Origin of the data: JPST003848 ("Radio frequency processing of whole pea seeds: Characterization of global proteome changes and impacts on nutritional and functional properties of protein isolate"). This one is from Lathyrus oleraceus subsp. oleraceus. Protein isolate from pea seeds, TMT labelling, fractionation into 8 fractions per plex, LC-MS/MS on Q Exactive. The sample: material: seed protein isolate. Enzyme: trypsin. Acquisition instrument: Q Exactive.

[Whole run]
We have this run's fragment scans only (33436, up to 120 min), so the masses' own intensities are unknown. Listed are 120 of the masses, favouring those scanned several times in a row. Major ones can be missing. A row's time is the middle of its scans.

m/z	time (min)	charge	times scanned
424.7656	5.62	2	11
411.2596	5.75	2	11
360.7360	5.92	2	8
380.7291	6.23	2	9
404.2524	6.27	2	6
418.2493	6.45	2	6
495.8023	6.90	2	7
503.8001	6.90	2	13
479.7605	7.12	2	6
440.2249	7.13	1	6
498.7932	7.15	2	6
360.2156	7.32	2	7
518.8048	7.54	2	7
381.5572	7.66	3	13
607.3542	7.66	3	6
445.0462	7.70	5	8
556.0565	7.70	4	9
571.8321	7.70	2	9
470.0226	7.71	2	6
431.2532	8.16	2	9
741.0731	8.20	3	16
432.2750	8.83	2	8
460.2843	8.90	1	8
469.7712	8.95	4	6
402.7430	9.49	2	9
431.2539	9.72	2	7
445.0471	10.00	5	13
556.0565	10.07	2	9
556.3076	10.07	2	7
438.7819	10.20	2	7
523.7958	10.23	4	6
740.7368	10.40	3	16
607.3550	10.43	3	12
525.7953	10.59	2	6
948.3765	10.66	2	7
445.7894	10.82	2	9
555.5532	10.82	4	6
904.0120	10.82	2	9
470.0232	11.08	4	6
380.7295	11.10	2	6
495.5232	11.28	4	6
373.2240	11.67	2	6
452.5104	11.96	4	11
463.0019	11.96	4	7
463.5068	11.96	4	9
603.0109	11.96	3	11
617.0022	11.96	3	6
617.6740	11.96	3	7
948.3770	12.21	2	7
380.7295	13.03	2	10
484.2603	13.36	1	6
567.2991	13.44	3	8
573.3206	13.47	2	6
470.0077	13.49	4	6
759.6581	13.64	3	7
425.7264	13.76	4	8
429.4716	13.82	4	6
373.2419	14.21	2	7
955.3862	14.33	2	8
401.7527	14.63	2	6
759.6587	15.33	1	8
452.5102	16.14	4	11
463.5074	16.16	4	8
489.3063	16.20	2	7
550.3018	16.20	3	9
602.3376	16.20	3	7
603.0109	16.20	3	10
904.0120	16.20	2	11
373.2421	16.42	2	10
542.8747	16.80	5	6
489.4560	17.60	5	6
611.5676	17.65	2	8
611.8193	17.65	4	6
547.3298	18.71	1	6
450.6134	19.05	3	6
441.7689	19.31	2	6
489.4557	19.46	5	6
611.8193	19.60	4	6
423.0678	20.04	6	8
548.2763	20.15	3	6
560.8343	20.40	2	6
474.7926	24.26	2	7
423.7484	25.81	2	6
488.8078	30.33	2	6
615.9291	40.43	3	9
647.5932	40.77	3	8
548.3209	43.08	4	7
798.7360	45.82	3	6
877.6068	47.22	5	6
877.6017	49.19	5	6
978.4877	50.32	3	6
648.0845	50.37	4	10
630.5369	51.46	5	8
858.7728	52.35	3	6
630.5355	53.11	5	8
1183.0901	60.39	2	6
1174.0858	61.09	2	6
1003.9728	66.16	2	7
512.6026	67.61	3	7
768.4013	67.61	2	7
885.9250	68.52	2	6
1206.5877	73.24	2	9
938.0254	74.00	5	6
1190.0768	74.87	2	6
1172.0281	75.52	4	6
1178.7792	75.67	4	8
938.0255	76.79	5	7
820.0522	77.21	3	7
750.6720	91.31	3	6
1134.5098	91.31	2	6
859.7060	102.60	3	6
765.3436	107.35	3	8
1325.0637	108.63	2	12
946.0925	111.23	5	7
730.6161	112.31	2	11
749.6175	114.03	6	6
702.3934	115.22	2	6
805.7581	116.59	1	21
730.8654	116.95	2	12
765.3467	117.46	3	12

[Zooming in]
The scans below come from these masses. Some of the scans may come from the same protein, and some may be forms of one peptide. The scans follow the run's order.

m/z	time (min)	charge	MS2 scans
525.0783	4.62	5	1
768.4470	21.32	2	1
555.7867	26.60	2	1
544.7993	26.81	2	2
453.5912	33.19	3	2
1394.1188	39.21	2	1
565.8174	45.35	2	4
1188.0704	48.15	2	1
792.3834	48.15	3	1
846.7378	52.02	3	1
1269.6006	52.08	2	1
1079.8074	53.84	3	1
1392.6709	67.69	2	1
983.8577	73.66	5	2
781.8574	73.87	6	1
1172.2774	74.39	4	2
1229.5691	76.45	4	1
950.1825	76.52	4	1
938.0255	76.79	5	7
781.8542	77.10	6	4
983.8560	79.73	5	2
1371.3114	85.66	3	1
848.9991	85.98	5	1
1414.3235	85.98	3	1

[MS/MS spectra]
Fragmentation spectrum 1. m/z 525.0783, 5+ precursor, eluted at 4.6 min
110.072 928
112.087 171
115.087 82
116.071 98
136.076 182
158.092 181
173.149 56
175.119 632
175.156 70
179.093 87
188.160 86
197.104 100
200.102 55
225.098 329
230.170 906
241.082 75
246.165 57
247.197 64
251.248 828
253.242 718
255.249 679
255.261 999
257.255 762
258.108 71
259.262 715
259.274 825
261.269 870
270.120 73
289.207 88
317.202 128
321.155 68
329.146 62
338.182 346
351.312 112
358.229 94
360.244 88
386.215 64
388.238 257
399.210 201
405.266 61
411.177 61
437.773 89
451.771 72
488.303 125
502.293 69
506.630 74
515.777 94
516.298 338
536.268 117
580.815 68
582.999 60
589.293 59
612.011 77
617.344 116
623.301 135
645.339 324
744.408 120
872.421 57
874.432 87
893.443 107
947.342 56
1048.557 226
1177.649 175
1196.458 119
Identified fragments: {"Imm-H": 110.072, "Imm-R-17": 112.087, "y1-17": 158.092, "y1": 175.119, "tag ion": 230.170, "y3": 399.210, "b4^2+": 451.771, "b7^3+": 506.630, "b5^2+": 516.298, "y4": 536.268, "b6^2+": 580.815, "y5": 623.301}
Peptide: [+229.1629]-GK[+229.1629]EEEEK[+229.1629]EQSHSHSHR
Est. probability: 99%
Source protein: Legumin J (LEGJ, P05692)

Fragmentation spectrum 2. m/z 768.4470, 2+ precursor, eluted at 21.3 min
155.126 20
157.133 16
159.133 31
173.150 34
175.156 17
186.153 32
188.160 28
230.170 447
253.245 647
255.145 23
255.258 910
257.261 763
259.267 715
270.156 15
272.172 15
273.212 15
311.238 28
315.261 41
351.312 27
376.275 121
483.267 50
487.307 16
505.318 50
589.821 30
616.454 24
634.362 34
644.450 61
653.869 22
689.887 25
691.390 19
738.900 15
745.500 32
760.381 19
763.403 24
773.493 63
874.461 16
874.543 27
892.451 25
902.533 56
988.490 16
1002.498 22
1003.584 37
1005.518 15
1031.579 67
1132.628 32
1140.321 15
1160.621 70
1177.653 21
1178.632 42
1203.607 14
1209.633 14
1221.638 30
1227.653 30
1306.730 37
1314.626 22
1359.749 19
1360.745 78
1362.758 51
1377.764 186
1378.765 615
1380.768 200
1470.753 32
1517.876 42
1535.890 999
Identified fragments: {"tag ion": 230.170, "y1": 376.275, "y2-18": 487.307, "y2": 505.318, "a2": 616.454, "y3": 634.362, "b2": 644.450, "a3": 745.500, "y4": 763.403, "b3": 773.493, "a4": 874.543, "y5": 892.451, "b4": 902.533, "a5": 1003.584, "b5": 1031.579, "a6": 1132.628, "b6": 1160.621, "precursor": 1535.890}
Peptide: [+229.1629]-GK[+229.1629]EEEEK[+229.1629]
Est. probability: 90%
Source protein: Legumin J (LEGJ, P05692)

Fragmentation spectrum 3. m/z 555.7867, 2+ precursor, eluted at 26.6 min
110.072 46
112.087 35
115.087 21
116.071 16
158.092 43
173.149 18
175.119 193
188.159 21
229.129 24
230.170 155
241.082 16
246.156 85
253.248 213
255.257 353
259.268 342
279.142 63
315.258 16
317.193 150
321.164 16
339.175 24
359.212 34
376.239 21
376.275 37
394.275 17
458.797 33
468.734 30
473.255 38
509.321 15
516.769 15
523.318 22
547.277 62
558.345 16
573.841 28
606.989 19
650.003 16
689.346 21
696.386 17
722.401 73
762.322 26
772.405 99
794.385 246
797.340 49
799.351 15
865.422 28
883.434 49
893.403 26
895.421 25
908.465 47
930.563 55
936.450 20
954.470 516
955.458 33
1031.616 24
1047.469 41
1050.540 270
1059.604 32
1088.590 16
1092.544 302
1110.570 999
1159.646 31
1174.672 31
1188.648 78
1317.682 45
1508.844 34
Identified fragments: {"Imm-R-17": 112.087, "y1-17": 158.092, "y1": 175.119, "y2-17": 229.129, "tag ion": 230.170, "y2": 246.156, "y3": 317.193, "b1": 359.212, "b2": 473.255, "precursor-17^2+": 547.277, "a3": 558.345, "b5": 794.385, "b6": 865.422, "a7": 908.465, "b7": 936.450, "precursor": 1110.570}
Peptide: [+229.1629]-ENIADAAR with a sodium ion in place of a proton (+21.982 Da) (unlocalised)
Est. probability: 90%
Source protein: Legumin J (LEGJ, P05692)

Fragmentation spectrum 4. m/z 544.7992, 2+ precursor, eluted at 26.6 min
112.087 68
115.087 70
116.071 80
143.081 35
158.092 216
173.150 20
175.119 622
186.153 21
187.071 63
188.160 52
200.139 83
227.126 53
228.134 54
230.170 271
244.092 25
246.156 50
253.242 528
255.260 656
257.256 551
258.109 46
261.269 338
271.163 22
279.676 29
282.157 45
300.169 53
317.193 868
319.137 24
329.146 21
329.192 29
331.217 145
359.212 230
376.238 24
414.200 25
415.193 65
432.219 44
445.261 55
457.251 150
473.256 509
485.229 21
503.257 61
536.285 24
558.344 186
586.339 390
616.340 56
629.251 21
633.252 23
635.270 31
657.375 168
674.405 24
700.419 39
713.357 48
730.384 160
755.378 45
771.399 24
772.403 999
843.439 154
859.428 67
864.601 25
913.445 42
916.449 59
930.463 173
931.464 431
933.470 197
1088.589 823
Against scan 3, this peptide measures about 21.97 Da lighter. Recurring here: that scan's b1, b2, y1, y2 and y3. Moved by the same mass: that scan's b5 to 772.403, b6 to 843.439.
Identified fragments: {"Imm-R-17": 112.087, "internal AA-28": 115.087, "internal AA": 143.081, "y1-17": 158.092, "y1": 175.119, "internal AD": 187.071, "internal NI-28": 200.139, "internal NI": 228.134, "tag ion": 230.170, "y2": 246.156, "internal ADA": 258.109, "y3-17": 300.169, "y3": 317.193, "internal ADAA": 329.146, "a1": 331.217, "b1": 359.212, "internal NIAD": 414.200, "y4-17": 415.193, "y4": 432.219, "a2": 445.261, "b2": 473.256, "y5": 503.257, "precursor-17^2+": 536.285, "a3": 558.344, "b3": 586.339, "y6": 616.340, "b4": 657.375, "y7-17": 713.357, "y7": 730.384, "b5-17": 755.378, "b5": 772.403, "b6": 843.439, "precursor": 1088.589}
Peptide: [+229.1629]-ENIADAAR
Est. probability: 99%
Source protein: Legumin J (LEGJ, P05692)

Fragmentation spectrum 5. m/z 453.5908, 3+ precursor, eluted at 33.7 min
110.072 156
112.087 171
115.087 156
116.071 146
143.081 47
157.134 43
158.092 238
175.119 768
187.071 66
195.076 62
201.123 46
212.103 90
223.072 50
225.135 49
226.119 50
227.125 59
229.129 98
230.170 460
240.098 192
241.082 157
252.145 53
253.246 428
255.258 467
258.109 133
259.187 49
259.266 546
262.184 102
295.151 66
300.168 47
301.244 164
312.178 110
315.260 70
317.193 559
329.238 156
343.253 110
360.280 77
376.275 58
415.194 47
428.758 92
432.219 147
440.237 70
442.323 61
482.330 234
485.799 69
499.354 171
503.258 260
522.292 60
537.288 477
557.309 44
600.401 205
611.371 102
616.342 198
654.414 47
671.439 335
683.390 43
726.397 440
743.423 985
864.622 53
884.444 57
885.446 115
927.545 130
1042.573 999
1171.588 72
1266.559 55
Against scan 4, this peptide measures about 270.17 Da heavier. The peaks in common include scan 4's y1, y3, y4, y5 and y6. Moved by the same mass: scan 4's b2 to 743.423 (b4 here), b4 to 927.545 (b6 here), b5 to 1042.573 (b7 here).
Identified fragments: {"Imm-R-17": 112.087, "internal AA-28": 115.087, "internal AA": 143.081, "y1-17": 158.092, "y1": 175.119, "internal AD": 187.071, "y2-17": 229.129, "tag ion": 230.170, "internal ADA": 258.109, "y3-17": 300.168, "a1": 315.260, "y3": 317.193, "b1": 343.253, "y4-17": 415.194, "b5^2+": 428.758, "y4": 432.219, "b2-17": 482.330, "b2": 499.354, "y5": 503.258, "b8^2+": 557.309, "a3": 600.401, "b3-17": 611.371, "y6": 616.342, "b4-17": 726.397, "b4": 743.423, "b6": 927.545, "b7": 1042.573}
Peptide: [+229.1629]-IREN[+0.9840]IADAAR
Est. probability: 98%
Source protein: Legumin J (LEGJ, P05692)

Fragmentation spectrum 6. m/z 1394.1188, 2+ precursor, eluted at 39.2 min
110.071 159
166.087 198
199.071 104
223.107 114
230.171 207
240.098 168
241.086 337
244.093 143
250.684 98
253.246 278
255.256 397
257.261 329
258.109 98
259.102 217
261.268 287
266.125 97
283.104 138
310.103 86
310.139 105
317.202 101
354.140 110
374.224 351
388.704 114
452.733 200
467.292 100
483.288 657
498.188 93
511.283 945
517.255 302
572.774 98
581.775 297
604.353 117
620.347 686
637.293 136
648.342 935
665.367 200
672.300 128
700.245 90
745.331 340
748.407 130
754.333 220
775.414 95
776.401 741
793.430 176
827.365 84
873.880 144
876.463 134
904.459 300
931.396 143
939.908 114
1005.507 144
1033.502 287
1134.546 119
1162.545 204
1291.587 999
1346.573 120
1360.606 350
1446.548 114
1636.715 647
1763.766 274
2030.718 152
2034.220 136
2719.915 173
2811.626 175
Identified fragments: {"Imm-H": 110.071, "y1": 166.087, "y2": 223.107, "tag ion": 230.171, "internal QE-18": 240.098, "internal NE": 244.093, "internal QE": 258.109, "internal GNS": 259.102, "internal HQ": 266.125, "y3": 310.139, "b1": 317.202, "b2": 374.224, "a3": 483.288, "b3": 511.283, "a4": 620.347, "b4": 648.342, "b11-18^2+": 745.331, "a5": 748.407, "b11^2+": 754.333, "b5": 776.401, "b13-18^2+": 873.880, "a6": 876.463, "b6": 904.459, "b14-17^2+": 931.396, "b14^2+": 939.908, "a7": 1005.507, "b7": 1033.502, "a8": 1134.546, "b8": 1162.545, "b9": 1291.587, "b10-18": 1360.606, "b12": 1636.715}
Peptide: [+229.1629]-SGHHQQEEESEEQNEGNSVLSGF
Est. probability: 99%
Source protein: Legumin J (LEGJ, P05692)

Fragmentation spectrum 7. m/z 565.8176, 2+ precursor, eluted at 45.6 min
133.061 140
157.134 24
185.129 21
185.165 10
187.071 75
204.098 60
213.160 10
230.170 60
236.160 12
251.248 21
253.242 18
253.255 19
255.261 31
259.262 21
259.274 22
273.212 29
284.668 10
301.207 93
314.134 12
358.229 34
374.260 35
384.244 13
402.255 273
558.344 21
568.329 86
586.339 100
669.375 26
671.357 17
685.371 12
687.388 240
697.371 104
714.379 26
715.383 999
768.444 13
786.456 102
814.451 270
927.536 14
Identified fragments: {"y1": 133.061, "internal LA-28": 157.134, "internal LA": 185.129, "internal VL-28": 185.165, "y2-17": 187.071, "y2": 204.098, "internal VL": 213.160, "tag ion": 230.170, "a1": 273.212, "b1": 301.207, "internal PSE": 314.134, "a2": 374.260, "b2-18": 384.244, "b2": 402.255, "a4": 558.344, "b4-18": 568.329, "b4": 586.339, "a5": 687.388, "b5-18": 697.371, "b5": 715.383, "a6": 786.456, "b6": 814.451, "b7": 927.536}
Peptide: [+229.1629]-ATPSEVLAN
Est. probability: 99%
Source protein: Legumin J (LEGJ, P05692)

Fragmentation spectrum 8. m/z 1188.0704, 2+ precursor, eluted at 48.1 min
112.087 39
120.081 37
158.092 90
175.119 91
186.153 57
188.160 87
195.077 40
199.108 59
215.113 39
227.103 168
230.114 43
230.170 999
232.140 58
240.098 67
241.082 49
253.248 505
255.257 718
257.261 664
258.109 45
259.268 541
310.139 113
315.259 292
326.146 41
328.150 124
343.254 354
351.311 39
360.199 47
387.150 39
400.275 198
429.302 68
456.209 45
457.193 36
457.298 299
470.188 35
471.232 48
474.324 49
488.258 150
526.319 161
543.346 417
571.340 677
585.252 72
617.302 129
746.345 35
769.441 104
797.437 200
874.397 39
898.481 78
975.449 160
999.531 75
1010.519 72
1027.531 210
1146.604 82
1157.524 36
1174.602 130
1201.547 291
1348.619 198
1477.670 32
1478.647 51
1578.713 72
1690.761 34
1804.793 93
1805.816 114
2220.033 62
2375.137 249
Identified fragments: {"Imm-R-17": 112.087, "Imm-F": 120.081, "y1-17": 158.092, "y1": 175.119, "internal PE-28": 199.108, "y2-17": 215.113, "internal PE": 227.103, "internal TQ": 230.114, "tag ion": 230.170, "y2": 232.140, "internal QE-18": 240.098, "internal QE": 258.109, "internal PET-18": 310.139, "a1": 315.259, "internal GGNP": 326.146, "internal PET": 328.150, "b1": 343.254, "y3": 360.199, "internal QEE": 387.150, "b2": 400.275, "a3": 429.302, "internal PETQ": 456.209, "internal PETE": 457.193, "b3": 457.298, "y4-17": 471.232, "y4": 488.258, "a4": 543.346, "b4": 571.340, "internal PETQE": 585.252, "y5": 617.302, "y6": 746.345, "a6": 769.441, "b6": 797.437, "y7": 874.397, "b7": 898.481, "y8": 975.449, "a8": 999.531, "b8": 1027.531, "a9": 1146.604, "b9": 1174.602, "y10": 1201.547, "y11": 1348.619, "y12": 1477.670, "y13": 1578.713, "y15": 1804.793, "precursor": 2375.137}
Peptide: [+229.1629]-LGGNPETEFPETQEEQQGR
Est. probability: 99%
Source protein: Legumin J (LEGJ, P05692) (or a close relative)

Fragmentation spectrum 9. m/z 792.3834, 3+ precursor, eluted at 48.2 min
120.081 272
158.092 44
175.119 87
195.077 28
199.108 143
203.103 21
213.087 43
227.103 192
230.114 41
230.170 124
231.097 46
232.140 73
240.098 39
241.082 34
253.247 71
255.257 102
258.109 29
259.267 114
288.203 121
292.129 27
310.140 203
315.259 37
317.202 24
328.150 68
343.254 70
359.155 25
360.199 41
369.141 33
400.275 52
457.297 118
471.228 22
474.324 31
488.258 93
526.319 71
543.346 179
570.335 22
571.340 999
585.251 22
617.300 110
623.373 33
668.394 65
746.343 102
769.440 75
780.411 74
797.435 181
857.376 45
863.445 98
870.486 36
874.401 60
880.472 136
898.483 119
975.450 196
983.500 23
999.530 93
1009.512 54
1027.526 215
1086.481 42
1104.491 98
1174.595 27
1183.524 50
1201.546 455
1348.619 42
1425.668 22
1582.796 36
The same neutral mass as scan 8, in a different charge state and at about the same time. Recurring here: that scan's y3, y4, y5, y6, y7, y8, y10 and y11.
Identified fragments: {"Imm-F": 120.081, "y1-17": 158.092, "y1": 175.119, "internal PE-28": 199.108, "internal ET-28": 203.103, "internal ET-18": 213.087, "internal PE": 227.103, "internal TQ": 230.114, "tag ion": 230.170, "internal ET": 231.097, "y2": 232.140, "internal QE-18": 240.098, "internal QE": 258.109, "internal PET-18": 310.140, "a1": 315.259, "internal PET": 328.150, "b1": 343.254, "internal ETQ": 359.155, "y3": 360.199, "b2": 400.275, "b3": 457.297, "y4-17": 471.228, "y4": 488.258, "a4": 543.346, "b4": 571.340, "internal PETQE": 585.251, "y5": 617.300, "b5": 668.394, "y6": 746.343, "a6": 769.440, "b6-17": 780.411, "b6": 797.435, "y7-17": 857.376, "a7": 870.486, "y7": 874.401, "b7-18": 880.472, "b7": 898.483, "y8": 975.450, "a8": 999.530, "b8-18": 1009.512, "b8": 1027.526, "y9-18": 1086.481, "y9": 1104.491, "b9": 1174.595, "y10-18": 1183.524, "y10": 1201.546, "y11": 1348.619}
Peptide: [+229.1629]-LGGNPETEFPETQEEQQGR
Est. probability: 99%
Source protein: Legumin J (LEGJ, P05692) (or a close relative)

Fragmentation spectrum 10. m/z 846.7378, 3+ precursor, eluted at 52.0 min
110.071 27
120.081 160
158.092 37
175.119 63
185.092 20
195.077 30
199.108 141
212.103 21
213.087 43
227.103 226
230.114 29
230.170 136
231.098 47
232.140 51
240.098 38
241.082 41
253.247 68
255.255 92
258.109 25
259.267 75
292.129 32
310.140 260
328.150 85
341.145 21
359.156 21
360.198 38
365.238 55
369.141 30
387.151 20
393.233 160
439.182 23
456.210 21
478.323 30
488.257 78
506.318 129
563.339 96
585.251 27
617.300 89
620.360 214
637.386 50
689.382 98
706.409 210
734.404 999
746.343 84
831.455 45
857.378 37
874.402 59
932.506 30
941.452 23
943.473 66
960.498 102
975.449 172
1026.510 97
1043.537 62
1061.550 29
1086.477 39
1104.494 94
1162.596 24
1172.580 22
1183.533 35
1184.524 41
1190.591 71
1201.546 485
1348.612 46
Relative to scan 9, this peptide measures about 163.06 Da heavier. The peaks in common include scan 9's y4, y5, y6, y7, y8, y9, y10 and y11. Moved by the same mass: that scan's b1 to 506.318 (b2 here), b2 to 563.339 (b3 here), b3 to 620.360 (b4 here), b4 to 734.404 (b5 here), b5 to 831.455 (b6 here).
Identified fragments: {"Imm-F": 120.081, "y1-17": 158.092, "y1": 175.119, "internal PE-28": 199.108, "internal NP": 212.103, "internal ET-18": 213.087, "internal PE": 227.103, "internal TQ": 230.114, "tag ion": 230.170, "internal ET": 231.098, "y2": 232.140, "internal QE-18": 240.098, "internal QE": 258.109, "internal PET-18": 310.140, "internal PET": 328.150, "internal NPE": 341.145, "internal ETQ": 359.156, "y3": 360.198, "a1": 365.238, "internal QEE-18": 369.141, "internal QEE": 387.151, "b1": 393.233, "internal PETQ": 456.210, "a2": 478.323, "y4": 488.257, "b2": 506.318, "b3": 563.339, "internal PETQE": 585.251, "y5": 617.300, "b4": 620.360, "a5": 706.409, "b5": 734.404, "y6": 746.343, "b6": 831.455, "y7-17": 857.378, "y7": 874.402, "a7": 932.506, "b7-17": 943.473, "b7": 960.498, "y8": 975.449, "b8-18": 1043.537, "b8": 1061.550, "y9-18": 1086.477, "y9": 1104.494, "a9": 1162.596, "b9-18": 1172.580, "y10-18": 1183.533, "y10-17": 1184.524, "b9": 1190.591, "y10": 1201.546, "y11": 1348.612}
Peptide: [+229.1629]-YLGGNPETEFPETQEEQQGR
Est. probability: 99%
Source protein: Legumin J (LEGJ, P05692) (or a close relative)

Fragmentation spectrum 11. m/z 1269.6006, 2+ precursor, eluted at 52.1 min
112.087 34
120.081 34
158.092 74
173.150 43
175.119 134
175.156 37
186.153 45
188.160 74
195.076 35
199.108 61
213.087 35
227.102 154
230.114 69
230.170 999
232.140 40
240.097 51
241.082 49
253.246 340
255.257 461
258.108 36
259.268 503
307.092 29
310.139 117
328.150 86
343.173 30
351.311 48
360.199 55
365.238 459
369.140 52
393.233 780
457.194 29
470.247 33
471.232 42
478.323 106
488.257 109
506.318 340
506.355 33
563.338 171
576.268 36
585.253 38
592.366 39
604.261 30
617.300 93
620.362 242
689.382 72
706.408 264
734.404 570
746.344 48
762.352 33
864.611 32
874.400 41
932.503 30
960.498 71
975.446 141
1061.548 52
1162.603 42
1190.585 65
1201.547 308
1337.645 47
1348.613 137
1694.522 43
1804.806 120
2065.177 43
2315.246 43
Same neutral mass as scan 10, in a different charge state and at about the same time. Recurring here: scan 10's y3, y4, y5, y6, y7, y8, y10 and y11.
Identified fragments: {"Imm-R-17": 112.087, "Imm-F": 120.081, "y1-17": 158.092, "y1": 175.119, "internal PE-28": 199.108, "internal PE": 227.102, "internal TQ": 230.114, "tag ion": 230.170, "y2": 232.140, "internal QE-18": 240.097, "internal QE": 258.108, "internal PET-18": 310.139, "internal PET": 328.150, "y3-17": 343.173, "y3": 360.199, "a1": 365.238, "b1": 393.233, "internal PETE": 457.194, "y4-18": 470.247, "y4-17": 471.232, "a2": 478.323, "y4": 488.257, "b2": 506.318, "b3": 563.338, "internal PETQE": 585.253, "a4": 592.366, "internal PETEF": 604.261, "y5": 617.300, "b4": 620.362, "a5": 706.408, "b5": 734.404, "y6": 746.344, "y7": 874.400, "a7": 932.503, "b7": 960.498, "y8": 975.446, "b8": 1061.548, "b9": 1190.585, "y10": 1201.547, "b10": 1337.645, "y11": 1348.613, "y15": 1804.806}
Peptide: [+229.1629]-YLGGNPETEFPETQEEQQGR
Est. probability: 99%
Source protein: Legumin J (LEGJ, P05692) (or a close relative)

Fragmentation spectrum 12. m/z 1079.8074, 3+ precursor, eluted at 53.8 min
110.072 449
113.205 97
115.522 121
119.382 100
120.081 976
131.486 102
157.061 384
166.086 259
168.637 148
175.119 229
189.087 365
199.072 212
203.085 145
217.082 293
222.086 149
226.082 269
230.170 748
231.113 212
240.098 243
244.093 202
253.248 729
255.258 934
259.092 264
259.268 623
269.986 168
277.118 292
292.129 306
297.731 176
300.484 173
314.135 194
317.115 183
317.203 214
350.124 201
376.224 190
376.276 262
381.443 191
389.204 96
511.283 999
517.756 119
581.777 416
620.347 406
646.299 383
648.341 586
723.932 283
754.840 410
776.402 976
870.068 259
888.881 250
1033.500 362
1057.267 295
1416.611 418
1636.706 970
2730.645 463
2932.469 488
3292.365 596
Compared with scan 6, the neutral mass is about 450.18 Da heavier. Shared peaks include scan 6's b1, b3, b4, b5, b7, b12 and y1.
Identified fragments: {"Imm-H": 110.072, "Imm-F": 120.081, "y1": 166.086, "tag ion": 230.170, "y2-18": 277.118, "internal SGF": 292.129, "b1": 317.203, "b3": 511.283, "b8^2+": 581.777, "a4": 620.347, "b9^2+": 646.299, "b4": 648.341, "b5": 776.402, "b7": 1033.500, "b12": 1636.706}
Peptide: [+229.1629]-SGHHQQEEESEEQNEGNSVLSGFSSEF
Est. probability: 90%
Source protein: Legumin J (LEGJ, P05692)

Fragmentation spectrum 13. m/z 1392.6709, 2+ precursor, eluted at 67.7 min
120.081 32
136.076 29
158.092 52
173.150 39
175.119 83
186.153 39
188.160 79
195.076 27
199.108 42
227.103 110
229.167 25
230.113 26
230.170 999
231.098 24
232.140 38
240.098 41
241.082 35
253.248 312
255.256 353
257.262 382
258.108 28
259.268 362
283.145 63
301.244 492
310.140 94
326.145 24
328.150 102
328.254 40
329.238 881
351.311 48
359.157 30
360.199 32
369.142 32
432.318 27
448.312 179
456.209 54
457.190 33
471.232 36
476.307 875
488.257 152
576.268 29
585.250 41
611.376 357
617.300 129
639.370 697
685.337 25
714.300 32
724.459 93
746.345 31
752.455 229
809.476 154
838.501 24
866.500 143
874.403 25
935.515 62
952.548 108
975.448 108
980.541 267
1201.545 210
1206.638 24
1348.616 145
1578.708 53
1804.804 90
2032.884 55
Against scan 10, the neutral mass is about 246.14 Da heavier. The peaks in common include scan 10's y3, y4, y5, y6, y7, y8, y10 and y11. Moved by the same mass: scan 10's b1 to 639.370 (b3 here), b2 to 752.455 (b4 here), b3 to 809.476 (b5 here), b4 to 866.500 (b6 here), b5 to 980.541 (b7 here).
Identified fragments: {"Imm-F": 120.081, "Imm-Y": 136.076, "y1-17": 158.092, "y1": 175.119, "internal PE-28": 199.108, "internal PE": 227.103, "internal TQ": 230.113, "tag ion": 230.170, "internal ET": 231.098, "y2": 232.140, "internal QE-18": 240.098, "internal QE": 258.108, "a1": 301.244, "internal PET-18": 310.140, "internal GGNP": 326.145, "internal PET": 328.150, "b1": 329.238, "internal ETQ": 359.157, "y3": 360.199, "a2": 448.312, "internal PETQ": 456.209, "internal PETE": 457.190, "y4-17": 471.232, "b2": 476.307, "y4": 488.257, "internal PETQE": 585.250, "a3": 611.376, "y5": 617.300, "b3": 639.370, "a4": 724.459, "y6": 746.345, "b4": 752.455, "b5": 809.476, "a6": 838.501, "b6": 866.500, "y7": 874.403, "a7": 952.548, "y8": 975.448, "b7": 980.541, "y10": 1201.545, "b9": 1206.638, "y11": 1348.616, "y13": 1578.708, "y15": 1804.804, "y18": 2032.884}
Peptide: [+229.1629]-VFYLGGNPETEFPETQEEQQGR
Est. probability: 99%
Source protein: Legumin J (LEGJ, P05692) (or a close relative)

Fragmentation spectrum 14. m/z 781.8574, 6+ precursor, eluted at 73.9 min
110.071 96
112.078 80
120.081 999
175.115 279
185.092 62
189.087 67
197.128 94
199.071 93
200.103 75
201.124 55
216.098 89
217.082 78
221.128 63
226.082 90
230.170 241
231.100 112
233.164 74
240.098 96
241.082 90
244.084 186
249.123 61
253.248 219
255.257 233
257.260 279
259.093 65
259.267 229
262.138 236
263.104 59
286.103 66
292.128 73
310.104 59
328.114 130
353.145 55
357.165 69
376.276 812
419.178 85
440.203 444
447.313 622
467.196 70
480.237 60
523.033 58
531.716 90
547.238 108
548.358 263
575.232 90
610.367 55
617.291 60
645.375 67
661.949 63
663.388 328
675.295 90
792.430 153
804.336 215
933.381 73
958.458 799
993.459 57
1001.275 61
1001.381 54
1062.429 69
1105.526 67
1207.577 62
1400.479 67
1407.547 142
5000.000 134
Identified fragments: {"Imm-H": 110.071, "Imm-F": 120.081, "internal ES-28": 189.087, "internal ES-18": 199.071, "internal AQ": 200.103, "internal LS": 201.124, "internal NT": 216.098, "internal ES": 217.082, "internal TF-28": 221.128, "tag ion": 230.170, "internal EE-18": 241.082, "internal TF": 249.123, "internal EE": 259.093, "internal SGF": 292.128, "y1": 376.276, "b4": 419.178, "y2": 447.313, "b8^2+": 467.196, "b9^2+": 531.716, "b5": 547.238, "y3": 548.358, "b10^2+": 575.232, "y4-18": 645.375, "y4": 663.388, "b6": 675.295, "y5": 792.430, "b7": 804.336, "b8": 933.381, "b9": 1062.429, "b12": 1407.547}
Peptide: SGHHQQEEESEEQNEGNSVLSGFSSEFLAQTFNTEEDTAK[+229.1629]
Est. probability: 90%
Source protein: Legumin J (LEGJ, P05692)

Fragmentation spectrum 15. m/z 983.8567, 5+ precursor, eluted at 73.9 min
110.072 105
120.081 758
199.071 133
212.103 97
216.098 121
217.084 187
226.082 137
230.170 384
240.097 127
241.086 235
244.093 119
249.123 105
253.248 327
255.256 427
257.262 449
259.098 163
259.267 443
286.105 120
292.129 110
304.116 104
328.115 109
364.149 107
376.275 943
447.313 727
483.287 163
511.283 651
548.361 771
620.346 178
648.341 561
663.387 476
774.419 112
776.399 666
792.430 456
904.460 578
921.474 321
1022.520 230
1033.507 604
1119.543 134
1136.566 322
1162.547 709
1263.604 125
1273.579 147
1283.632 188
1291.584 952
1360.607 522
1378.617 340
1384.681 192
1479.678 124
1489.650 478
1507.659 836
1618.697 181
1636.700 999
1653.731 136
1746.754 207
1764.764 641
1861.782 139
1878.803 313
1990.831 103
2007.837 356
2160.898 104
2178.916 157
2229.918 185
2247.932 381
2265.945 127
Compared with scan 14, this peptide measures about 229.15 Da heavier. The peaks in common include that scan's y1, y2, y3, y4 and y5. Shifted by that mass: scan 14's b5 to 776.399, b6 to 904.460, b8 to 1162.547, b9 to 1291.584, b12 to 1636.700.
Identified fragments: {"Imm-H": 110.072, "Imm-F": 120.081, "internal ES-18": 199.071, "internal NT": 216.098, "internal ES": 217.084, "internal NE-18": 226.082, "tag ion": 230.170, "internal NE": 244.093, "internal TF": 249.123, "internal SSE-18": 286.105, "internal SGF": 292.129, "internal SSE": 304.116, "internal SEF": 364.149, "y1": 376.275, "y2": 447.313, "a3": 483.287, "b3": 511.283, "y3": 548.361, "a4": 620.346, "b4": 648.341, "y4": 663.387, "y5-18": 774.419, "b5": 776.399, "y5": 792.430, "b6": 904.460, "y6": 921.474, "y7": 1022.520, "b7": 1033.507, "y8-17": 1119.543, "y8": 1136.566, "b8": 1162.547, "b9-18": 1273.579, "y9": 1283.632, "b9": 1291.584, "b10-18": 1360.607, "b10": 1378.617, "y10": 1384.681, "b11-18": 1489.650, "b11": 1507.659, "b12-18": 1618.697, "b12": 1636.700, "b13-18": 1746.754, "b13": 1764.764, "b14-17": 1861.782, "b14": 1878.803, "b15-17": 1990.831, "b15": 2007.837, "b17-18": 2160.898, "b17": 2178.916, "b18-18": 2247.932, "b18": 2265.945}
Peptide: [+229.1629]-SGHHQQEEESEEQNEGNSVLSGFSSEFLAQTFNTEEDTAK[+229.1629]
Est. probability: 99%
Source protein: Legumin J (LEGJ, P05692)

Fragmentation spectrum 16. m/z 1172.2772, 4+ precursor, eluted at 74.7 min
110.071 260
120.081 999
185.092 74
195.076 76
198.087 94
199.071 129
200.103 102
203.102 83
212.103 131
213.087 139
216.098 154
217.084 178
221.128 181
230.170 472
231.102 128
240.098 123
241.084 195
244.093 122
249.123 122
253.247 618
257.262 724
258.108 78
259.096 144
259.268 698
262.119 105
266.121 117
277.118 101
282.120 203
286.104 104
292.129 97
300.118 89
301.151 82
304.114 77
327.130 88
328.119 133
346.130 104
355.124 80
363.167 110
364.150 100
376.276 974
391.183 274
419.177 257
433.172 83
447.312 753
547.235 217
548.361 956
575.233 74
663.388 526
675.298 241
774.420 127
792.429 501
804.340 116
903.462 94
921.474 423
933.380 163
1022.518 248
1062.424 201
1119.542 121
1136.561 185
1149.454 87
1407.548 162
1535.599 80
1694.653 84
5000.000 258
The same neutral mass as scan 14, at another charge. Shared peaks include scan 14's b9, b10^2+, b12, y1, y2, y3, y4 and y5.
Identified fragments: {"Imm-H": 110.071, "Imm-F": 120.081, "internal NT-18": 198.087, "internal ES-18": 199.071, "internal AQ": 200.103, "internal NT": 216.098, "internal ES": 217.084, "internal TF-28": 221.128, "tag ion": 230.170, "internal QE-18": 240.098, "internal NE": 244.093, "internal TF": 249.123, "internal QE": 258.108, "internal FN": 262.119, "internal EF": 277.118, "b3": 282.120, "internal SSE-18": 286.104, "internal SGF": 292.129, "internal NSV": 301.151, "internal SSE": 304.114, "internal TFN": 363.167, "internal SEF": 364.150, "y1": 376.276, "a4": 391.183, "b4": 419.177, "y2": 447.312, "b5": 547.235, "y3": 548.361, "b10^2+": 575.233, "y4": 663.388, "b6": 675.298, "y5-18": 774.420, "y5": 792.429, "b7": 804.340, "y6-18": 903.462, "y6": 921.474, "b8": 933.380, "y7": 1022.518, "b9": 1062.424, "y8-17": 1119.542, "y8": 1136.561, "b10": 1149.454, "b12": 1407.548, "b13": 1535.599}
Peptide: SGHHQQEEESEEQNEGNSVLSGFSSEFLAQTFNTEEDTAK[+229.1629]
Est. probability: 90%
Source protein: Legumin J (LEGJ, P05692)

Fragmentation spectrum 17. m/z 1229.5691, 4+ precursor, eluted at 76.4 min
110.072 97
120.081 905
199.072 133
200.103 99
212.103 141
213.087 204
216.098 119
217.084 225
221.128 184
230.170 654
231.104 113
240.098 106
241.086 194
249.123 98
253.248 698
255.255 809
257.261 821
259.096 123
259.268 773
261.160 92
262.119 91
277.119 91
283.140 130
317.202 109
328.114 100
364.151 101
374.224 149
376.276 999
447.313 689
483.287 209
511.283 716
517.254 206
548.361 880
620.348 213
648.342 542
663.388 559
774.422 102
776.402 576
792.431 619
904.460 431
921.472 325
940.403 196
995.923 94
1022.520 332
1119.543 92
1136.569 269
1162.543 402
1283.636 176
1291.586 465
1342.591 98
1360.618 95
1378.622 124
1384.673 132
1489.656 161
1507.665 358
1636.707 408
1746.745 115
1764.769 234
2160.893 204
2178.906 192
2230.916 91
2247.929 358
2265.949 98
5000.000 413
The same neutral mass as scan 15, in a different charge state, but 3 min later. Recurring here: that scan's y3, y4, y5, y6, y7, y8, y9 and y10.
Identified fragments: {"Imm-H": 110.072, "Imm-F": 120.081, "internal ES-18": 199.072, "internal AQ": 200.103, "internal NT": 216.098, "internal ES": 217.084, "internal TF-28": 221.128, "tag ion": 230.170, "internal TF": 249.123, "internal FL": 261.160, "internal FN": 262.119, "internal EF": 277.119, "b1": 317.202, "internal SEF": 364.151, "b2": 374.224, "y1": 376.276, "y2": 447.313, "a3": 483.287, "b3": 511.283, "b7^2+": 517.254, "y3": 548.361, "a4": 620.348, "b4": 648.342, "y4": 663.388, "y5-18": 774.422, "b5": 776.402, "y5": 792.431, "b6": 904.460, "y6": 921.472, "b15-17^2+": 995.923, "y7": 1022.520, "y8-17": 1119.543, "y8": 1136.569, "b8": 1162.543, "y9": 1283.636, "b9": 1291.586, "b10-18": 1360.618, "b10": 1378.622, "y10": 1384.673, "b11-18": 1489.656, "b11": 1507.665, "b12": 1636.707, "b13-18": 1746.745, "b13": 1764.769, "b17-18": 2160.893, "b17": 2178.906, "b18-18": 2247.929, "b18": 2265.949}
Peptide: [+229.1629]-SGHHQQEEESEEQNEGNSVLSGFSSEFLAQTFNTEEDTAK[+229.1629]
Est. probability: 99%
Source protein: Legumin J (LEGJ, P05692)

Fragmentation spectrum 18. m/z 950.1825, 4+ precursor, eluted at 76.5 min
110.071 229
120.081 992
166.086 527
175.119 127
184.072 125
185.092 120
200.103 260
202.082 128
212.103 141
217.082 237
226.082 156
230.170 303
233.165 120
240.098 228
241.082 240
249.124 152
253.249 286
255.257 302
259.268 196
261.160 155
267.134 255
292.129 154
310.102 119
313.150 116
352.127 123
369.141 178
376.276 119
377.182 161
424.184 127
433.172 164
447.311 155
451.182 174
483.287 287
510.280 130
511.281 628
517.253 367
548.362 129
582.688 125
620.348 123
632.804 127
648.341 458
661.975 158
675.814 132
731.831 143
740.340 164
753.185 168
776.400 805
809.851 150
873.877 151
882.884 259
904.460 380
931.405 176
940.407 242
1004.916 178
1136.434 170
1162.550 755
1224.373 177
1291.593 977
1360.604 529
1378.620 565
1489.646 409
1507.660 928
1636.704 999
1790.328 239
Against scan 12, this peptide measures about 560.30 Da heavier. The peaks in common include scan 12's b3, b4, b5, b12 and y1.
Identified fragments: {"Imm-H": 110.071, "Imm-F": 120.081, "y1": 166.086, "internal NS-18": 184.072, "internal AQ": 200.103, "internal NS": 202.082, "internal ES": 217.082, "tag ion": 230.170, "internal FL-28": 233.165, "y2-18": 249.124, "internal FL": 261.160, "y2": 267.134, "internal SGF": 292.129, "y3-18": 377.182, "internal FSSE": 451.182, "a3": 483.287, "b3": 511.281, "b7^2+": 517.253, "a4": 620.348, "b4": 648.341, "b5": 776.400, "b12-18^2+": 809.851, "b13-18^2+": 873.877, "b13^2+": 882.884, "b6": 904.460, "b8": 1162.550, "b9": 1291.593, "b10-18": 1360.604, "b10": 1378.620, "b11-18": 1489.646, "b11": 1507.660, "b12": 1636.704}
Peptide: [+229.1629]-SGHHQQEEESEEQNEGNSVLSGFSSEFLAQTF
Est. probability: 90%
Source protein: Legumin J (LEGJ, P05692)

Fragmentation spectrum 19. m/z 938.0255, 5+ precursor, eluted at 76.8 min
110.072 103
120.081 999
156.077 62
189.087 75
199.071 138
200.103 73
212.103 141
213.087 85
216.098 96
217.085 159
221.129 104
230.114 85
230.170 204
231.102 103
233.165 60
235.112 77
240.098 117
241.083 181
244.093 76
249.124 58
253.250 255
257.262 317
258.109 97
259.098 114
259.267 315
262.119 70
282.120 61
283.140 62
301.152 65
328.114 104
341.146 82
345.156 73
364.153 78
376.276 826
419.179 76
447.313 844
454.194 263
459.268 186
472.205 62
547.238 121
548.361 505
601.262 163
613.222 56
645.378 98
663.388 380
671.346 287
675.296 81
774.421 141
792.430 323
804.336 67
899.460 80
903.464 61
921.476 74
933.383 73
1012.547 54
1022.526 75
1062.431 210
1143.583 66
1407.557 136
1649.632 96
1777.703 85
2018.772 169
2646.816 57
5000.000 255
The same neutral mass as scan 14, in a different charge state, but 3 min later. Shared peaks include that scan's b7, b8, b9, y1, y2, y3, y4 and y5.
Identified fragments: {"Imm-H": 110.072, "Imm-F": 120.081, "internal AQ": 200.103, "internal QT-18": 212.103, "internal NT": 216.098, "internal TF-28": 221.129, "internal QT": 230.114, "tag ion": 230.170, "internal QE-18": 240.098, "internal NE": 244.093, "internal TF": 249.124, "internal QE": 258.109, "internal FN": 262.119, "b3": 282.120, "internal NSV-18": 283.140, "internal NSV": 301.152, "internal SEF": 364.153, "y1": 376.276, "b4": 419.179, "y2": 447.313, "b5": 547.238, "y3": 548.361, "y4-18": 645.378, "y4": 663.388, "b6": 675.296, "y5-18": 774.421, "y5": 792.430, "b7": 804.336, "y6-18": 903.464, "y6": 921.476, "b8": 933.383, "y7": 1022.526, "b9": 1062.431, "b14": 1649.632, "b18-18": 2018.772}
Peptide: SGHHQQEEESEEQNEGNSVLSGFSSEFLAQTFNTEEDTAK[+229.1629]
Est. probability: 90%
Source protein: Legumin J (LEGJ, P05692)

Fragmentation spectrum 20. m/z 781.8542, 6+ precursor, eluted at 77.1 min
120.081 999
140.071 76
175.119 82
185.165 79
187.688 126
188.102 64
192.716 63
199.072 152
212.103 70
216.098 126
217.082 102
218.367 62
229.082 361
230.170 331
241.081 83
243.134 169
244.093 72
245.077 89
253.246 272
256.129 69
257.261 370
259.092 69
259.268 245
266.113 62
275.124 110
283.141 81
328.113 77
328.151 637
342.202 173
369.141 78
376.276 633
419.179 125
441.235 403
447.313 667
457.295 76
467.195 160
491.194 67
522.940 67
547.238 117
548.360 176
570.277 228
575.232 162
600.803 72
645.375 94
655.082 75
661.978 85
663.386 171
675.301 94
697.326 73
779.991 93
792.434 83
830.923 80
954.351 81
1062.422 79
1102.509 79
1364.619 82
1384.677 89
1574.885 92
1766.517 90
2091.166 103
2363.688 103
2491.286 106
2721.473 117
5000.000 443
Same neutral mass as scan 16, at another charge, but 2 min later. Shared peaks include scan 16's b6, b9, b10^2+, y1, y2, y3, y4 and y5.
Identified fragments: {"Imm-F": 120.081, "tag ion": 230.170, "y1": 376.276, "b4": 419.179, "y2": 447.313, "b8^2+": 467.195, "b5": 547.238, "y3": 548.360, "b10^2+": 575.232, "y4-18": 645.375, "y4": 663.386, "b6": 675.301, "y5": 792.434, "b9": 1062.422, "y10": 1384.677}
Peptide: SGHHQQEEESEEQNEGNSVLSGFSSEFLAQTFNTEEDTAK[+229.1629]
Est. probability: 90%
Source protein: Legumin J (LEGJ, P05692)

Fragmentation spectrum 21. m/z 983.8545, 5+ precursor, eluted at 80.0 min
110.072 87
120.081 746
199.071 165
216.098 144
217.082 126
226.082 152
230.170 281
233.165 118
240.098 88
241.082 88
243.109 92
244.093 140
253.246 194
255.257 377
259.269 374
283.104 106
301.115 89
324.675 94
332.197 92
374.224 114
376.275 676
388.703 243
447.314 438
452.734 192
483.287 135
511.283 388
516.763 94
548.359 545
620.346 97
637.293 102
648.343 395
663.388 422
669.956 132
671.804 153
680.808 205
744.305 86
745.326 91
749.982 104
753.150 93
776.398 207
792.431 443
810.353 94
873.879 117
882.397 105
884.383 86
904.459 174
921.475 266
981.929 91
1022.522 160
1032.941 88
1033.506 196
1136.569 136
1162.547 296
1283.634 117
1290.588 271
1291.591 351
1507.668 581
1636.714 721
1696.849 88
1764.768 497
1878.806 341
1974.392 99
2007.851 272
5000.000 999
Same precursor as scan 15, but 6 min later. The peaks in common include that scan's y2, y3, y4, y5, y6, y7, y8 and y9.
Identified fragments: {"Imm-H": 110.072, "Imm-F": 120.081, "internal ES-18": 199.071, "internal NT": 216.098, "internal ES": 217.082, "internal NE-18": 226.082, "tag ion": 230.170, "internal QN": 243.109, "internal NE": 244.093, "internal NEG-18": 283.104, "internal NEG": 301.115, "b4^2+": 324.675, "y4^2+": 332.197, "b2": 374.224, "y1": 376.275, "b5^2+": 388.703, "y2": 447.314, "b6^2+": 452.734, "a3": 483.287, "b3": 511.283, "y3": 548.359, "a4": 620.346, "b9-18^2+": 637.293, "b4": 648.343, "y4": 663.388, "b15^3+": 669.956, "b10-18^2+": 680.808, "b11-18^2+": 745.326, "b5": 776.398, "y5": 792.431, "b13-18^2+": 873.879, "b6": 904.459, "y6": 921.475, "y7": 1022.522, "b16^2+": 1032.941, "b7": 1033.506, "y8": 1136.569, "b8": 1162.547, "y9": 1283.634, "b9": 1291.591, "b11": 1507.668, "b12": 1636.714, "y13": 1696.849, "b13": 1764.768, "b14": 1878.806, "b15": 2007.851}
Peptide: [+229.1629]-SGHHQQEEESEEQNEGNSVLSGFSSEFLAQTFNTEEDTAK[+229.1629]
Est. probability: 99%
Source protein: Legumin J (LEGJ, P05692)

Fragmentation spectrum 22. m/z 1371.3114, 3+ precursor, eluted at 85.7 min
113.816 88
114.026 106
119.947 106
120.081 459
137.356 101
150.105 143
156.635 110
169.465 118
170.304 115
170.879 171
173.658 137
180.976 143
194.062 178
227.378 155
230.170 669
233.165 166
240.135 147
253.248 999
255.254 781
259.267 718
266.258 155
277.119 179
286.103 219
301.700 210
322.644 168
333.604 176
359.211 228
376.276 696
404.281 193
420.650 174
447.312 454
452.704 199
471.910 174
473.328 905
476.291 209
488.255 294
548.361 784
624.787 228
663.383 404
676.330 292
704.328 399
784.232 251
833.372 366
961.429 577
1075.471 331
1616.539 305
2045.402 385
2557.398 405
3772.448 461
Against scan 16, this peptide measures about 574.17 Da lighter. Recurring here: scan 16's y1, y2, y3 and y4. Moved by the same mass: scan 16's b8 to 359.211 (b1 here), b9 to 488.255 (b2 here), b12 to 833.372 (b5 here), b13 to 961.429 (b6 here).
Identified fragments: {"Imm-F": 120.081, "tag ion": 230.170, "b1": 359.211, "y1": 376.276, "y2": 447.312, "b2": 488.255, "y3": 548.361, "y4": 663.383, "a4": 676.330, "b4": 704.328, "b5": 833.372, "b6": 961.429, "b7": 1075.471}
Peptide: [+229.1629]-EESEEQNEGNSVLSGFSSEFLAQTFNTEEDTAK[+229.1629]
Est. probability: 90%
Source protein: Legumin J (LEGJ, P05692)

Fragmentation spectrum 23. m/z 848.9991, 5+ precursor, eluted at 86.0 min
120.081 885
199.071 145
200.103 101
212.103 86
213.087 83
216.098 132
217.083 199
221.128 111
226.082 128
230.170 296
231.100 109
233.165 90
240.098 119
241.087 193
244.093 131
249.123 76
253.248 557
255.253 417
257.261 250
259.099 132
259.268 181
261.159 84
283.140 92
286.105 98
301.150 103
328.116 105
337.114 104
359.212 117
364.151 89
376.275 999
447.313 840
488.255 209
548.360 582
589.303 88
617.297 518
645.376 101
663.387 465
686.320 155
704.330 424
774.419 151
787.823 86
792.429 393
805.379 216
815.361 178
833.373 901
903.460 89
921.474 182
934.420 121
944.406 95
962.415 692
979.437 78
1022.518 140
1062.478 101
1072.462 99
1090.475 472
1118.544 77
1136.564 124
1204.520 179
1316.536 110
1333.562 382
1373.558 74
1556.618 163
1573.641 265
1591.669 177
Relative to scan 22, this peptide measures about 129.05 Da heavier. The peaks in common include that scan's b1, b2, y1, y2, y3 and y4. Shifted by that mass: that scan's b4 to 833.373 (b5 here), b5 to 962.415 (b6 here), b6 to 1090.475 (b7 here), b7 to 1204.520 (b8 here).
Identified fragments: {"Imm-F": 120.081, "internal ES-18": 199.071, "internal AQ": 200.103, "internal TE-18": 213.087, "internal NT": 216.098, "internal ES": 217.083, "internal TF-28": 221.128, "internal NE-18": 226.082, "tag ion": 230.170, "internal TE": 231.100, "internal FL-28": 233.165, "internal NE": 244.093, "internal TF": 249.123, "internal FL": 261.159, "internal NSV-18": 283.140, "internal NSV": 301.150, "b1": 359.212, "internal SEF": 364.151, "y1": 376.275, "y2": 447.313, "b2": 488.255, "y3": 548.360, "a3": 589.303, "b3": 617.297, "y4-18": 645.376, "y4": 663.387, "b4-18": 686.320, "b4": 704.330, "y5-18": 774.419, "y5": 792.429, "a5": 805.379, "b5-18": 815.361, "b5": 833.373, "y6-18": 903.460, "y6": 921.474, "a6": 934.420, "b6-18": 944.406, "b6": 962.415, "y7": 1022.518, "a7": 1062.478, "b7-18": 1072.462, "b7": 1090.475, "y8-18": 1118.544, "y8": 1136.564, "b8": 1204.520, "b9-17": 1316.536, "b9": 1333.562, "b10-17": 1373.558, "b12-18": 1573.641, "b12": 1591.669}
Peptide: [+229.1629]-EEESEEQNEGNSVLSGFSSEFLAQTFNTEEDTAK[+229.1629]
Est. probability: 99%
Source protein: Legumin J (LEGJ, P05692)

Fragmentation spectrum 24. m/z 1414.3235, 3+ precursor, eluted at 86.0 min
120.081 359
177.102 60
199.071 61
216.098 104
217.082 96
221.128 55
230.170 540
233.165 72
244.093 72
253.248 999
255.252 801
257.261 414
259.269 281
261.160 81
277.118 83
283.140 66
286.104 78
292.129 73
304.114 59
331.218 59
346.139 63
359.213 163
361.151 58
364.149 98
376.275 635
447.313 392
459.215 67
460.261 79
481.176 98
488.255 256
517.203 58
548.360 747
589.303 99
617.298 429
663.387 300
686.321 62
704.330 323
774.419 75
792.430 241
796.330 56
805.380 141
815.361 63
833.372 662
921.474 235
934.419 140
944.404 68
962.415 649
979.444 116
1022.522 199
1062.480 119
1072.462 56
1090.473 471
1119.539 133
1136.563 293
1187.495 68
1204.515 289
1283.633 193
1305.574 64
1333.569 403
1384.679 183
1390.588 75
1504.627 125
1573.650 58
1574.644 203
The same neutral mass as scan 23, at another charge and at about the same time. Shared peaks include that scan's y1, y2, y3, y4, y5, y6, y7 and y8.
Identified fragments: {"Imm-F": 120.081, "internal ES-18": 199.071, "internal NT": 216.098, "internal ES": 217.082, "tag ion": 230.170, "internal FL-28": 233.165, "internal NE": 244.093, "internal FL": 261.160, "internal EF": 277.118, "internal SSE-18": 286.104, "internal SGF": 292.129, "internal SSE": 304.114, "a1": 331.218, "internal SEF-18": 346.139, "b1": 359.213, "internal SEF": 364.149, "y1": 376.275, "y2": 447.313, "a2": 460.261, "b2": 488.255, "y3": 548.360, "a3": 589.303, "b3": 617.298, "y4": 663.387, "b4-18": 686.321, "b4": 704.330, "y5-18": 774.419, "y5": 792.430, "a5": 805.380, "b5-18": 815.361, "b5": 833.372, "y6": 921.474, "a6": 934.419, "b6-18": 944.404, "b6": 962.415, "y7": 1022.522, "a7": 1062.480, "b7-18": 1072.462, "b7": 1090.473, "y8-17": 1119.539, "y8": 1136.563, "b8-17": 1187.495, "b8": 1204.515, "y9": 1283.633, "b9": 1333.569, "y10": 1384.679, "b10": 1390.588, "b11": 1504.627, "b12-18": 1573.650}
Peptide: [+229.1629]-EEESEEQNEGNSVLSGFSSEFLAQTFNTEEDTAK[+229.1629]
Est. probability: 99%
Source protein: Legumin J (LEGJ, P05692)

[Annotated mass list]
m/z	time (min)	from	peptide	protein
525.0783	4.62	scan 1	[+229.1629]-GK[+229.1629]EEEEK[+229.1629]EQSHSHSHR	LEGJ
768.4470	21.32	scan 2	[+229.1629]-GK[+229.1629]EEEEK[+229.1629]	LEGJ
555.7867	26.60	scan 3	[+229.1629]-ENIADAAR and a sodium ion in place of a proton (+21.982 Da), position not fixed by the fragments	LEGJ
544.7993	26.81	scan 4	[+229.1629]-ENIADAAR	LEGJ
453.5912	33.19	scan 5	[+229.1629]-IREN[+0.9840]IADAAR	LEGJ
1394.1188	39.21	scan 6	[+229.1629]-SGHHQQEEESEEQNEGNSVLSGF	LEGJ
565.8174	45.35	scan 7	[+229.1629]-ATPSEVLAN	LEGJ
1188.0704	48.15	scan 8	[+229.1629]-LGGNPETEFPETQEEQQGR	LEGJ (or a close relative)
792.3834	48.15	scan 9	[+229.1629]-LGGNPETEFPETQEEQQGR	LEGJ (or a close relative)
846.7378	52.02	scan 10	[+229.1629]-YLGGNPETEFPETQEEQQGR	LEGJ (or a close relative)
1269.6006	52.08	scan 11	[+229.1629]-YLGGNPETEFPETQEEQQGR	LEGJ (or a close relative)
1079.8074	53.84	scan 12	[+229.1629]-SGHHQQEEESEEQNEGNSVLSGFSSEF	LEGJ
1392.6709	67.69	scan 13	[+229.1629]-VFYLGGNPETEFPETQEEQQGR	LEGJ (or a close relative)
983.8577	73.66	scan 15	[+229.1629]-SGHHQQEEESEEQNEGNSVLSGFSSEFLAQTFNTEEDTAK[+229.1629]	LEGJ
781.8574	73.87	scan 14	SGHHQQEEESEEQNEGNSVLSGFSSEFLAQTFNTEEDTAK[+229.1629]	LEGJ
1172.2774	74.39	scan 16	SGHHQQEEESEEQNEGNSVLSGFSSEFLAQTFNTEEDTAK[+229.1629]	LEGJ
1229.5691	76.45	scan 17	[+229.1629]-SGHHQQEEESEEQNEGNSVLSGFSSEFLAQTFNTEEDTAK[+229.1629]	LEGJ
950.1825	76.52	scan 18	[+229.1629]-SGHHQQEEESEEQNEGNSVLSGFSSEFLAQTF	LEGJ
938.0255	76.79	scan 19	SGHHQQEEESEEQNEGNSVLSGFSSEFLAQTFNTEEDTAK[+229.1629]	LEGJ
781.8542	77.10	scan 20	SGHHQQEEESEEQNEGNSVLSGFSSEFLAQTFNTEEDTAK[+229.1629]	LEGJ
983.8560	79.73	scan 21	[+229.1629]-SGHHQQEEESEEQNEGNSVLSGFSSEFLAQTFNTEEDTAK[+229.1629]	LEGJ
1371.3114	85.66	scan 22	[+229.1629]-EESEEQNEGNSVLSGFSSEFLAQTFNTEEDTAK[+229.1629]	LEGJ
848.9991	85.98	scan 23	[+229.1629]-EEESEEQNEGNSVLSGFSSEFLAQTFNTEEDTAK[+229.1629]	LEGJ
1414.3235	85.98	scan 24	[+229.1629]-EEESEEQNEGNSVLSGFSSEFLAQTFNTEEDTAK[+229.1629]	LEGJ

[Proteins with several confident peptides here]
- Scans 1, 2, 3, 4, 5, 6, 7, 8, 9, 10, 11, 12, 13, 14, 15, 16, 17, 18, 19, 20, 21, 22, 23 and 24: 14 peptides of Legumin J (LEGJ, P05692). These scans cover residues 184-205, 218-257, 283-298, 333-342 and 464-472 of its 503 residues. 3 of the peptides could also come from a close relative.